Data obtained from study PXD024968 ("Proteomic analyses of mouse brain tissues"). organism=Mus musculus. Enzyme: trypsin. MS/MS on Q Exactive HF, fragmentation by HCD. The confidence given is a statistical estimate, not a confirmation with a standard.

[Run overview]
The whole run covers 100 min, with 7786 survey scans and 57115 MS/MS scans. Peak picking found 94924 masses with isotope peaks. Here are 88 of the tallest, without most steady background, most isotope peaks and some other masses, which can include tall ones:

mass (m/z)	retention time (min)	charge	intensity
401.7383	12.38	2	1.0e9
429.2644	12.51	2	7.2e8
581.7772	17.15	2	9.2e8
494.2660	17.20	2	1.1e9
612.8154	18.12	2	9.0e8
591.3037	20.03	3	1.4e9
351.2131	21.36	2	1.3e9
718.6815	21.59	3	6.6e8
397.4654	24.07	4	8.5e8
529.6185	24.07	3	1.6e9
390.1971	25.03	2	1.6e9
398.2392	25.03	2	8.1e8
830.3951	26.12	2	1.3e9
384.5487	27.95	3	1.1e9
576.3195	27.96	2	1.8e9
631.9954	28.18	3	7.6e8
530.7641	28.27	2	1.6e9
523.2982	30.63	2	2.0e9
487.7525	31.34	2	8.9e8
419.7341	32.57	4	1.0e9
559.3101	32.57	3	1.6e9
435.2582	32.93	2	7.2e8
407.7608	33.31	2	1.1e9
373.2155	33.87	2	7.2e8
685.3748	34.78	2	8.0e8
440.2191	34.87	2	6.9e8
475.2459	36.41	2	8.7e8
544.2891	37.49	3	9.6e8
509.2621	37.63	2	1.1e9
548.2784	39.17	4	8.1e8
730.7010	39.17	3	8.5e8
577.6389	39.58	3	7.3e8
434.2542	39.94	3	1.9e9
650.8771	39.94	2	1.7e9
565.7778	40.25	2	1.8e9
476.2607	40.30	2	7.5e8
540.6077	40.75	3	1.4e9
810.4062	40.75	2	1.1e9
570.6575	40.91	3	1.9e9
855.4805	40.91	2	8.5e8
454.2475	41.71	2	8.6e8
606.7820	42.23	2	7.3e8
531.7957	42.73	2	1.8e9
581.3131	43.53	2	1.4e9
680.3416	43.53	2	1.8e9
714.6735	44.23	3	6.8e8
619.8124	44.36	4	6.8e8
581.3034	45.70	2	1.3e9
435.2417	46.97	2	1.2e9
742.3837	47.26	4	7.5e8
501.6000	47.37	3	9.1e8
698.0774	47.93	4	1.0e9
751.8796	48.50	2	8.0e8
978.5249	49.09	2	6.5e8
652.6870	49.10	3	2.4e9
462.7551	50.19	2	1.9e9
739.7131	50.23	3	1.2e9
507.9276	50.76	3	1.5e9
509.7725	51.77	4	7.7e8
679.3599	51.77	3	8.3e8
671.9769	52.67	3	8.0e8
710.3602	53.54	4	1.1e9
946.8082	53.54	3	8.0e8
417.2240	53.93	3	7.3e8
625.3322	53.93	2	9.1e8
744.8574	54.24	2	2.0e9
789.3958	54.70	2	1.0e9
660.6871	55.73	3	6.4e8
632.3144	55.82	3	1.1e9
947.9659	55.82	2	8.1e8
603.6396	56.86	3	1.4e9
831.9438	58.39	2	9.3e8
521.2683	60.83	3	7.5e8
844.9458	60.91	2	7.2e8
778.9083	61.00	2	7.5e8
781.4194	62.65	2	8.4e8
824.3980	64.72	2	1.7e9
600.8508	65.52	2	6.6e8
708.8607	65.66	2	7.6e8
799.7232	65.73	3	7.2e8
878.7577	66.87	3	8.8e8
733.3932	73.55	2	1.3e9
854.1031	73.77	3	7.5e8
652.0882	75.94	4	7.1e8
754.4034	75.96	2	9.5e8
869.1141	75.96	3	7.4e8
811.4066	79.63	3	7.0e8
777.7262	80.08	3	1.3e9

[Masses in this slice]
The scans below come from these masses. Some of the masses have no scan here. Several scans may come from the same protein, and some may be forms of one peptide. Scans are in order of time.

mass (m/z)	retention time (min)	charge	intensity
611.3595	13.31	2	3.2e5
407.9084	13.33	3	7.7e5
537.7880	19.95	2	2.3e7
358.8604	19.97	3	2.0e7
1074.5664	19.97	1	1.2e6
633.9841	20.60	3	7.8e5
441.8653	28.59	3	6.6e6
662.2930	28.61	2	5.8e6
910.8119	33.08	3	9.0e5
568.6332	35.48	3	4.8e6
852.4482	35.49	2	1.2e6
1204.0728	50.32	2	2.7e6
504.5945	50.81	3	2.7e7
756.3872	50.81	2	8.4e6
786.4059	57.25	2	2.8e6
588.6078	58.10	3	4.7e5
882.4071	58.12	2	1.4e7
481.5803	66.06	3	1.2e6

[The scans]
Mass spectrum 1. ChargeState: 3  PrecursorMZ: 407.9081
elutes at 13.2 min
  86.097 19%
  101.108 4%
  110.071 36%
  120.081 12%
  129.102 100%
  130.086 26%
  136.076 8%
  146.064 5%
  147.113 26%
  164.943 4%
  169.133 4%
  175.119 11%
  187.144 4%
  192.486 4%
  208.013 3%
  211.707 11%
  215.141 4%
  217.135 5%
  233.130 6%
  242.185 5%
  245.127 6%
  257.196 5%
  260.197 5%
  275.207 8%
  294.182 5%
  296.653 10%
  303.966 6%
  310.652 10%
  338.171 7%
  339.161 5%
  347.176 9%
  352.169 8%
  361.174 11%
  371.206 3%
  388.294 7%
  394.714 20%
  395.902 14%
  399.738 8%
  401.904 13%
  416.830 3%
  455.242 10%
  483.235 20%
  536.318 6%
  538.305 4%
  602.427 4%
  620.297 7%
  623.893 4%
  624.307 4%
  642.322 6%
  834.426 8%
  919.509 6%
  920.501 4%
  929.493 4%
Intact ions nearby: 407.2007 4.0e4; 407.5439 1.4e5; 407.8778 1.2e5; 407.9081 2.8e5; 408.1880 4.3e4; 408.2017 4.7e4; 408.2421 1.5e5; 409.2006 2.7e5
First choice: RYYHTLIKK - very strong
Matched peaks: 86.097 -> Imm-L/I; 101.108 -> Imm-K; 110.071 -> Imm-H; 129.102 -> y1-H2O; 130.086 -> y1-NH3; 136.076 -> Imm-Y; 147.113 -> y1; 187.144 -> TL-CO internal; 215.141 -> TL internal; 242.185 -> IK internal; 257.196 -> y2-H2O; 275.207 -> y2; 310.652 -> b4 2+; 352.169 -> b5-H2O 2+; 361.174 -> b5 2+; 388.294 -> y3; 401.904 -> precursor-H2O 3+; 455.242 -> a3; 483.235 -> b3; 538.305 -> b8 2+; 602.427 -> y5; 620.297 -> b4; 834.426 -> b6; 929.493 -> b7-H2O

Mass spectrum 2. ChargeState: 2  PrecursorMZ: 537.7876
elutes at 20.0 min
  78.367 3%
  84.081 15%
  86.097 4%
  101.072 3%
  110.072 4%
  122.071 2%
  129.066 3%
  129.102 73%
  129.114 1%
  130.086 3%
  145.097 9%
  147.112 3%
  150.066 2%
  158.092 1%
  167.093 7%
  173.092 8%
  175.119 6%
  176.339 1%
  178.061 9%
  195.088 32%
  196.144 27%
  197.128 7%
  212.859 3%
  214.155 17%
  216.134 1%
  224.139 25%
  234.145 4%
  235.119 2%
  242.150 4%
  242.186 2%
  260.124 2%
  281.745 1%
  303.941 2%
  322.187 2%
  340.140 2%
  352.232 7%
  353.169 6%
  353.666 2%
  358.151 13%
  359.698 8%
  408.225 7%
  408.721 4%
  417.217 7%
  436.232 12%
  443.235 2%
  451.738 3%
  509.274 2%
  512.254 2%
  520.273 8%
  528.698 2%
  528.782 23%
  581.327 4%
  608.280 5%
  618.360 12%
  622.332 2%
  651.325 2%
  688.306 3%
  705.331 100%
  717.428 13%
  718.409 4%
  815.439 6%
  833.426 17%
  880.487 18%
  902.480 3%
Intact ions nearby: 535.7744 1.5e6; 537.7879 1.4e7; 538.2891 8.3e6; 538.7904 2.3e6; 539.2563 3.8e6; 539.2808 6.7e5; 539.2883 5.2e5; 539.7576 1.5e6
First choice: QLKPGDNFR - very strong
Matched peaks: 84.081 -> Imm-K-NH3; 86.097 -> Imm-L/I; 101.072 -> a1; 129.114 -> Imm-R; 158.092 -> y1-NH3; 175.119 -> y1; 214.155 -> a2; 224.139 -> b2-H2O; 242.150 -> b2; 242.186 -> LK internal; 322.187 -> y2; 352.232 -> b3-H2O; 353.169 -> y6 2+; 417.217 -> y7 2+; 436.232 -> y3; 528.782 -> precursor-H2O 2+; 608.280 -> y5; 688.306 -> y6-NH3; 705.331 -> y6; 833.426 -> y7

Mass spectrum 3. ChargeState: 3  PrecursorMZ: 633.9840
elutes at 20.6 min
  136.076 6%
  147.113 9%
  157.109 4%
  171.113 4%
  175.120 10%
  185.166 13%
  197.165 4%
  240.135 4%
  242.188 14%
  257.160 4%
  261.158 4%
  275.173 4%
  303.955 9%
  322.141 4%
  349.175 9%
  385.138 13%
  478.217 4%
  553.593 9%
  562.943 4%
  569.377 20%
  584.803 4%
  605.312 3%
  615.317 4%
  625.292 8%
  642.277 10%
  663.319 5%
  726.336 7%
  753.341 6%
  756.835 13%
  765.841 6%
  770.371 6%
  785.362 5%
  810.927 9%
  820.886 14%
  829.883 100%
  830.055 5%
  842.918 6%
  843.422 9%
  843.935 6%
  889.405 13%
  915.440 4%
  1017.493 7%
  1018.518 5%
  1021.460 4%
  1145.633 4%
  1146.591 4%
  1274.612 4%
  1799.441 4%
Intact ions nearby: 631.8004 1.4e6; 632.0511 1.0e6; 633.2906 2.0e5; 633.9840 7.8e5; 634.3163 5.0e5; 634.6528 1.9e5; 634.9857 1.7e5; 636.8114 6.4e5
First choice: IKPGDDEKKYTFESDK - very strong
Matched peaks: 136.076 -> Imm-Y; 147.113 -> y1; 242.188 -> b2; 349.175 -> y3; 385.138 -> PGDD internal; 478.217 -> y4; 553.593 -> y14 3+; 625.292 -> y5; 642.277 -> PGDDEK internal; 726.336 -> y6; 820.886 -> y14-H2O 2+; 829.883 -> y14 2+; 889.405 -> y7; 1017.493 -> y8

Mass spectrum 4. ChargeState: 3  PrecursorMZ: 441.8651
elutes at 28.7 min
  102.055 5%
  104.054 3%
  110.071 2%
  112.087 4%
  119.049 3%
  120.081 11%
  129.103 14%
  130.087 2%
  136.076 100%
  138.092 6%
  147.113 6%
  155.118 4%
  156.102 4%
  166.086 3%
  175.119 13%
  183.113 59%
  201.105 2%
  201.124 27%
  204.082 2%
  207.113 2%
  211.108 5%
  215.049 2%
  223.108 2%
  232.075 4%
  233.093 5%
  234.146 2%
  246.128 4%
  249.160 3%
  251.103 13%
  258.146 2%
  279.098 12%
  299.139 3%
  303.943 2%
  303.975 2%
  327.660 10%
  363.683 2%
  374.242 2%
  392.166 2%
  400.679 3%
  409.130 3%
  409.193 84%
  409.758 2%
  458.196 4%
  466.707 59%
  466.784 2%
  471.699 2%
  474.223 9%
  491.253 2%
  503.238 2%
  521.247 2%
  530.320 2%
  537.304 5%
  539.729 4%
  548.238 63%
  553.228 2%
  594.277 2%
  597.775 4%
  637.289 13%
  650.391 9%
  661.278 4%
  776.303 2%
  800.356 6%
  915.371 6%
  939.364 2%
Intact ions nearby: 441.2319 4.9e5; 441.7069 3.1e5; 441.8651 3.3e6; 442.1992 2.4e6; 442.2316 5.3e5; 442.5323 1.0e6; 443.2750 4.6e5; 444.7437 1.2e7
First choice: EVYDYYC(+57.02)RR - very strong
Matched peaks: 102.055 -> a1; 112.087 -> Imm-R-NH3; 136.076 -> Imm-Y; 175.119 -> y1; 201.124 -> a2; 211.108 -> b2-H2O; 246.128 -> y3 2+; 251.103 -> YD-CO internal; 279.098 -> YD internal; 327.660 -> y4 2+; 400.679 -> y5-NH3 2+; 409.193 -> y5 2+; 458.196 -> y6-NH3 2+; 466.707 -> y6 2+; 474.223 -> y3-NH3; 491.253 -> y3; 539.729 -> y7-NH3 2+; 548.238 -> y7 2+; 597.775 -> y8 2+; 637.289 -> y4-NH3; 800.356 -> y5-NH3; 915.371 -> y6-NH3

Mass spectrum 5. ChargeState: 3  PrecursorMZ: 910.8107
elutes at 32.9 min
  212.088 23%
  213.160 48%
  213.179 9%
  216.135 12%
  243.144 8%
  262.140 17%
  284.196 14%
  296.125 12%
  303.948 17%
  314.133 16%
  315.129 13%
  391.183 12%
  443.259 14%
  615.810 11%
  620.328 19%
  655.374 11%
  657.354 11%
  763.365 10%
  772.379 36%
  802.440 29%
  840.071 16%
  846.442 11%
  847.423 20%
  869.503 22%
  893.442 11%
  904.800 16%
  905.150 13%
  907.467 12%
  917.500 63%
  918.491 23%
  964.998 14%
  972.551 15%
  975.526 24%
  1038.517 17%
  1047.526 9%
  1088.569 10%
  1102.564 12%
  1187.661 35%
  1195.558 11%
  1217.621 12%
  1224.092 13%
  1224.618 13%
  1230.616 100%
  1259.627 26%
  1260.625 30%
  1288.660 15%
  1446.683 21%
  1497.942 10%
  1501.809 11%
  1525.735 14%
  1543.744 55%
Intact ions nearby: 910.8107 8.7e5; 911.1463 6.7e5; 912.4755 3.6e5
First choice: VIAENKFGLSKPSEPSEPTVTKEDK - very strong
Matched peaks: 213.160 -> b2; 216.135 -> SK internal; 243.144 -> NK internal; 262.140 -> y2; 284.196 -> b3; 296.125 -> PSE-H2O internal; 314.133 -> PSE internal; 315.129 -> AEN internal; 391.183 -> y3; 615.810 -> y11 2+; 620.328 -> y5; 655.374 -> b6; 763.365 -> y14-H2O 2+; 772.379 -> y14 2+; 802.440 -> b7; 904.800 -> precursor-H2O 3+; 905.150 -> precursor-NH3 3+; 907.467 -> b17 2+; 917.500 -> y8; 964.998 -> y18 2+; 972.551 -> b9; 1038.517 -> y19 2+; 1047.526 -> b20-NH3 2+; 1102.564 -> y20 2+; 1187.661 -> b11; 1230.616 -> y11; 1259.627 -> y23 2+; 1446.683 -> y13; 1525.735 -> y14-H2O; 1543.744 -> y14

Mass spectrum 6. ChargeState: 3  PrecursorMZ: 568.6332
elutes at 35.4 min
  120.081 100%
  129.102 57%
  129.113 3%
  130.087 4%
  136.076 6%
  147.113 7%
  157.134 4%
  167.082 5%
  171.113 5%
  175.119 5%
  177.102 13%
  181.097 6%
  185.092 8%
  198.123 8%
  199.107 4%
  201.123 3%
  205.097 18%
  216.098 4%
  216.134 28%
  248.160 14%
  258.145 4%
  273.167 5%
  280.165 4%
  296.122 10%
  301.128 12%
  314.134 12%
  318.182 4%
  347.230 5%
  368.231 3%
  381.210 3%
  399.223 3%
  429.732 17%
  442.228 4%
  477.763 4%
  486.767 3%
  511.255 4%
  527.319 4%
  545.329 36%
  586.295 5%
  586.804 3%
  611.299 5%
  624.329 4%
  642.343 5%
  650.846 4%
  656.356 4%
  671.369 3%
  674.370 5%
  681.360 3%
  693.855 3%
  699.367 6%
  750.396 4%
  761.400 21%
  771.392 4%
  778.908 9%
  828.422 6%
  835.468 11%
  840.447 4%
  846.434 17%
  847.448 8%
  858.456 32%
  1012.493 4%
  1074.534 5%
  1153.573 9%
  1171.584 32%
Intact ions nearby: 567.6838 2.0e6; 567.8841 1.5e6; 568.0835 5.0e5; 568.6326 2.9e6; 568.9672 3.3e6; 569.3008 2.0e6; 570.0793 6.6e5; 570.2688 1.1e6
First choice: FGLSKPSEPSEPTVTK - very strong
Matched peaks: 120.081 -> Imm-F; 129.102 -> y1-H2O; 130.087 -> y1-NH3; 147.113 -> y1; 167.082 -> PS-H2O internal; 171.113 -> GL internal; 177.102 -> a2; 181.097 -> PT-H2O internal; 185.092 -> PS internal; 198.123 -> SK-H2O internal; 199.107 -> PT internal; 201.123 -> LS internal; 205.097 -> b2; 216.134 -> SK internal; 248.160 -> y2; 258.145 -> GLS internal; 273.167 -> y5 2+; 296.122 -> PSE-H2O internal; 314.134 -> PSE internal; 318.182 -> b3; 347.230 -> y3; 381.210 -> y7 2+; 399.223 -> PTVT internal; 429.732 -> y8 2+; 442.228 -> KPSE internal; 527.319 -> y5-H2O; 545.329 -> y5; 586.295 -> y11 2+; 611.299 -> PSEPTV internal; 656.356 -> y6-H2O; 674.370 -> y6; 693.855 -> y13 2+; 750.396 -> y14 2+; 761.400 -> y7; 778.908 -> y15 2+; 828.422 -> b8-H2O; 840.447 -> y8-H2O; 846.434 -> b8; 858.456 -> y8; 1074.534 -> y10; 1153.573 -> y11-H2O; 1171.584 -> y11

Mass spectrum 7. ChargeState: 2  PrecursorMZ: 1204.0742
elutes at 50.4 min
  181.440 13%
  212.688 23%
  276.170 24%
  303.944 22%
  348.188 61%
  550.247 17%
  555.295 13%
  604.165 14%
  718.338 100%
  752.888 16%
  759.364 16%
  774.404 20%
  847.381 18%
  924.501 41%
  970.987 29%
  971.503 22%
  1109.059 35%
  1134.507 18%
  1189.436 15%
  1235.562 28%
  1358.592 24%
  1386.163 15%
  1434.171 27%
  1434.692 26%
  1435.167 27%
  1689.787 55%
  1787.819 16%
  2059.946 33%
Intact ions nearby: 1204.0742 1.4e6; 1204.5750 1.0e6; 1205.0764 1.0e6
First choice: VSDVSRDSVNLTWTEPASDGGSK - strong
Matched peaks: 348.188 -> y4; 550.247 -> y6; 718.338 -> y8; 759.364 -> b7; 847.381 -> y9; 1134.507 -> y11; 1235.562 -> y12; 2059.946 -> b19

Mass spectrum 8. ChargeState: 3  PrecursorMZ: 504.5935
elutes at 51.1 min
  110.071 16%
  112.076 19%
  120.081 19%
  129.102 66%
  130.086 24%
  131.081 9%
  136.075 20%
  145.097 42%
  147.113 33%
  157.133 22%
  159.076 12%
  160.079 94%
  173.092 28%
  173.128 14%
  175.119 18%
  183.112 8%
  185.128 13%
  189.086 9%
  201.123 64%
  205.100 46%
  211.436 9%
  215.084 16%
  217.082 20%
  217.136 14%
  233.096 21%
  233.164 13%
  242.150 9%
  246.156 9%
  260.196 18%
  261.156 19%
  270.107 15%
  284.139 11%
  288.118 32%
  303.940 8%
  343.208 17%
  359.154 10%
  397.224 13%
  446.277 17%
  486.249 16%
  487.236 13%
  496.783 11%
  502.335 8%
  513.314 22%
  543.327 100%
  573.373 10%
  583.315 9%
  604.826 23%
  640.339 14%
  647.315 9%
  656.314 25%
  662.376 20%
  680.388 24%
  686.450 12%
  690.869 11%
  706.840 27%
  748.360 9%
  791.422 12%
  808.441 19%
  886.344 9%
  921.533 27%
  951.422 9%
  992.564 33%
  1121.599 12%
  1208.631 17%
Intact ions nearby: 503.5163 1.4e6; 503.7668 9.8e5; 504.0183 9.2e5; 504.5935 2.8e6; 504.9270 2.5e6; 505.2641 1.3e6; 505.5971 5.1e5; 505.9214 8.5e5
First choice: MTASEALQHPWLK - very strong
Matched peaks: 110.071 -> Imm-H; 129.102 -> y1-H2O; 130.086 -> y1-NH3; 147.113 -> y1; 205.100 -> a2; 215.084 -> b2-H2O; 233.096 -> b2; 260.196 -> y2; 270.107 -> ASE-H2O internal; 288.118 -> ASE internal; 359.154 -> ASEA internal; 397.224 -> PWL internal; 446.277 -> y3; 496.783 -> y8 2+; 543.327 -> y4; 604.826 -> y10 2+; 640.339 -> y11 2+; 680.388 -> y5; 690.869 -> y12 2+; 791.422 -> y6-NH3; 808.441 -> y6; 921.533 -> y7; 951.422 -> b9-H2O; 992.564 -> y8; 1121.599 -> y9; 1208.631 -> y10

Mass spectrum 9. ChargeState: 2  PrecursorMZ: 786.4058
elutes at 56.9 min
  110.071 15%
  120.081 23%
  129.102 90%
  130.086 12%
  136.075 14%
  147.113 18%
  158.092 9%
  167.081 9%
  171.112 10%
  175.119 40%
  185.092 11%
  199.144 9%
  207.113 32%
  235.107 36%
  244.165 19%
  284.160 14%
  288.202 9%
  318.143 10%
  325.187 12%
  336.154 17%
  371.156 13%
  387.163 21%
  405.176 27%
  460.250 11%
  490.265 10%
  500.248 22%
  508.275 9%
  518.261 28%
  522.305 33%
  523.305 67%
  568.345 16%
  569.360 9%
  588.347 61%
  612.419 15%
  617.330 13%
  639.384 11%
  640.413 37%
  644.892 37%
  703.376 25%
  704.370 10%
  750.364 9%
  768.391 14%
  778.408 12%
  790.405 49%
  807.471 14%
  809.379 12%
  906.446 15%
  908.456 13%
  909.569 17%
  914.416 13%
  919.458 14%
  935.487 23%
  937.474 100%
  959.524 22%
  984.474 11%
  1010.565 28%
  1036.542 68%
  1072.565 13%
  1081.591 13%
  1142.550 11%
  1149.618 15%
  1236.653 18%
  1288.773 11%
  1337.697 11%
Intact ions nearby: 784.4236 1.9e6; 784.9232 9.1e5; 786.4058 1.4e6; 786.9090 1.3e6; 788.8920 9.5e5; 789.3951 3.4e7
First choice: SFTSLVFSN(+0.98)GVERK - very strong
Matched peaks: 120.081 -> Imm-F; 129.102 -> y1-H2O; 130.086 -> y1-NH3; 147.113 -> y1; 207.113 -> a2; 235.107 -> b2; 318.143 -> b3-H2O; 336.154 -> b3; 405.176 -> b4-H2O; 518.261 -> b5-H2O; 588.347 -> y5; 617.330 -> b6-H2O; 703.376 -> y6; 790.405 -> y7; 919.458 -> y8-H2O; 937.474 -> y8; 984.474 -> b9; 1036.542 -> y9; 1149.618 -> y10; 1236.653 -> y11; 1337.697 -> y12

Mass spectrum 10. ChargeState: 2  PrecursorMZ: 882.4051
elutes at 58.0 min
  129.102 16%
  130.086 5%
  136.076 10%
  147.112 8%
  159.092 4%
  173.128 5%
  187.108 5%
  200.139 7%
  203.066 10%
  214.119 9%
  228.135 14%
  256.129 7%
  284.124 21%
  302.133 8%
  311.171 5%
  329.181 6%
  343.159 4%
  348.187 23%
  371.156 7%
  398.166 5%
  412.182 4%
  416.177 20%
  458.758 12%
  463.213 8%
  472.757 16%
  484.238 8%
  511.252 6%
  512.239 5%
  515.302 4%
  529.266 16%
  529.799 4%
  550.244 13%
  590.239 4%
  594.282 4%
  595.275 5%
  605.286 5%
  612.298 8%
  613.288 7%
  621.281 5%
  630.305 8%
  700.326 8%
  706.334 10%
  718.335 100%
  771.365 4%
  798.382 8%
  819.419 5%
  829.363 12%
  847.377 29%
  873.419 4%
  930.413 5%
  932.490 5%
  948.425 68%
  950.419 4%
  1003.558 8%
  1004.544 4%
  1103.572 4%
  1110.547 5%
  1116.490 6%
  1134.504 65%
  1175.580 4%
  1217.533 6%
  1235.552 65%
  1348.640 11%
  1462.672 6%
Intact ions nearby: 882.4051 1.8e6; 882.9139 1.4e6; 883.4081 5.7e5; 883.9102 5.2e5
Relative to scan 7, this peptide measures about 643.34 Da lighter. Recurring here: that scan's y4, y6, y8, y9, y11 and y12.
First choice: DSVNLTWTEPASDGGSK - very strong
Matched peaks: 129.102 -> y1-H2O; 130.086 -> y1-NH3; 147.112 -> y1; 159.092 -> Imm-W; 187.108 -> SV internal; 200.139 -> NL-CO internal; 203.066 -> b2; 214.119 -> VN internal; 228.135 -> NL internal; 256.129 -> PAS internal; 284.124 -> b3-H2O; 302.133 -> b3; 311.171 -> NLT-H2O internal; 329.181 -> NLT internal; 348.187 -> y4; 371.156 -> PASD internal; 398.166 -> b4-H2O; 416.177 -> b4; 463.213 -> y5; 511.252 -> b5-H2O; 512.239 -> b5-NH3; 529.266 -> b5; 550.244 -> y6; 612.298 -> b6-H2O; 621.281 -> y7; 630.305 -> b6; 700.326 -> y8-H2O; 718.335 -> y8; 798.382 -> b7-H2O; 829.363 -> y9-H2O; 847.377 -> y9; 930.413 -> y10-H2O; 948.425 -> y10; 1116.490 -> y11-H2O; 1134.504 -> y11; 1217.533 -> y12-H2O; 1235.552 -> y12; 1348.640 -> y13; 1462.672 -> y14

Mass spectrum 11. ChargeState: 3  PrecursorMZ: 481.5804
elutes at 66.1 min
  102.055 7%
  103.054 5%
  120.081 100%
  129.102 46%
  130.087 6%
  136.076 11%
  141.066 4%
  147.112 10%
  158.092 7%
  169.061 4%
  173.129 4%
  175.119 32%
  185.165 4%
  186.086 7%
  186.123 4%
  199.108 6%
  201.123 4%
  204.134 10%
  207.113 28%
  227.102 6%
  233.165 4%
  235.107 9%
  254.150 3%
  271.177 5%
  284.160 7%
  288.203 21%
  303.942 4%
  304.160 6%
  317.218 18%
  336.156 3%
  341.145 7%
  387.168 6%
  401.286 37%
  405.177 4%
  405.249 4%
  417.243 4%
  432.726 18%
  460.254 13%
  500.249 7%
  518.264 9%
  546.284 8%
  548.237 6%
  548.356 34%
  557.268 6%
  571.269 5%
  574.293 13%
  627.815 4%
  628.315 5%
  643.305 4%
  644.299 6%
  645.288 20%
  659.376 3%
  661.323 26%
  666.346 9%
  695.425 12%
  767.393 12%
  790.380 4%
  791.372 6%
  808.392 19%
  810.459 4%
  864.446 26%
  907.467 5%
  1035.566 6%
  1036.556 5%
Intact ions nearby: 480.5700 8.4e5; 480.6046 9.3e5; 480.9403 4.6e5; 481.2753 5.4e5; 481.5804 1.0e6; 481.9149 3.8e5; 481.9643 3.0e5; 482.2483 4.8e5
Relative to scan 9, this peptide measures about 129.08 Da lighter. Shared peaks include scan 9's b2 and b3. Shifted by that mass: that scan's y6 to 574.293 (y5 here), y7 to 661.323 (y6 here), y8 to 808.392 (y7 here), y9 to 907.467 (y8 here).
First choice: SFTSLVFSNGVER - very strong
Matched peaks: 102.055 -> Imm-E; 120.081 -> Imm-F; 158.092 -> y1-NH3; 173.129 -> SL-CO internal; 175.119 -> y1; 201.123 -> SL internal; 207.113 -> a2; 235.107 -> b2; 304.160 -> y2; 336.156 -> b3; 405.177 -> b4-H2O; 460.254 -> y4; 518.264 -> b5-H2O; 557.268 -> y5-NH3; 574.293 -> y5; 643.305 -> y6-H2O; 644.299 -> y6-NH3; 661.323 -> y6; 790.380 -> y7-H2O; 791.372 -> y7-NH3; 808.392 -> y7; 907.467 -> y8
Apparently also in the isolation window: IKYPENFFLLR/3 at m/z 480.61, with 288.203 -> y2; 401.286 -> y3; 405.249 -> b3; 548.356 -> y4; 695.425 -> y5; 1035.566 -> y8

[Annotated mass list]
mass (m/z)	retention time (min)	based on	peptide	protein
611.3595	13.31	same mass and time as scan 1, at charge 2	RYYHTLIKK	Ttn
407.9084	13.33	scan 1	RYYHTLIKK	Ttn
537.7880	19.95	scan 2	QLKPGDNFR	Ttn
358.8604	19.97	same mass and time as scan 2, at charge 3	QLKPGDNFR	Ttn
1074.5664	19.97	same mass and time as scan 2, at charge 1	QLKPGDNFR	Ttn
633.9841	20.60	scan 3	IKPGDDEKKYTFESDK	Ttn
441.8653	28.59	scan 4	EVYDYYC(+57.02)RR	Ttn
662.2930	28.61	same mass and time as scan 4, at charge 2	EVYDYYC(+57.02)RR	Ttn
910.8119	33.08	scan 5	VIAENKFGLSKPSEPSEPTVTKEDK	Ttn
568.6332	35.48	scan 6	FGLSKPSEPSEPTVTK	Ttn
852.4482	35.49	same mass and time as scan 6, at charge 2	FGLSKPSEPSEPTVTK	Ttn
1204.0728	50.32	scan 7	VSDVSRDSVNLTWTEPASDGGSK	Ttn
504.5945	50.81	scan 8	MTASEALQHPWLK	Ttn
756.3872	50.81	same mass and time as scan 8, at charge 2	MTASEALQHPWLK	Ttn
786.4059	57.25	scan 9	SFTSLVFSN(+0.98)GVERK	Ttn
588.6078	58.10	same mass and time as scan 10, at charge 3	DSVNLTWTEPASDGGSK	Ttn
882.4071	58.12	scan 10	DSVNLTWTEPASDGGSK	Ttn
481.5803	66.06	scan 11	SFTSLVFSNGVER	Ttn

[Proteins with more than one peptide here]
- Scans 1, 2, 3, 4, 5, 6, 7, 8, 9, 10 and 11: 11 peptides of Titin (Ttn, A2ASS6). These scans cover residues 32870-32883, 32919-32941, 32983-33007, 33186-33194, 33283-33295, 33313-33321, 33452-33460 and 33518-33533 of its 35213 residues.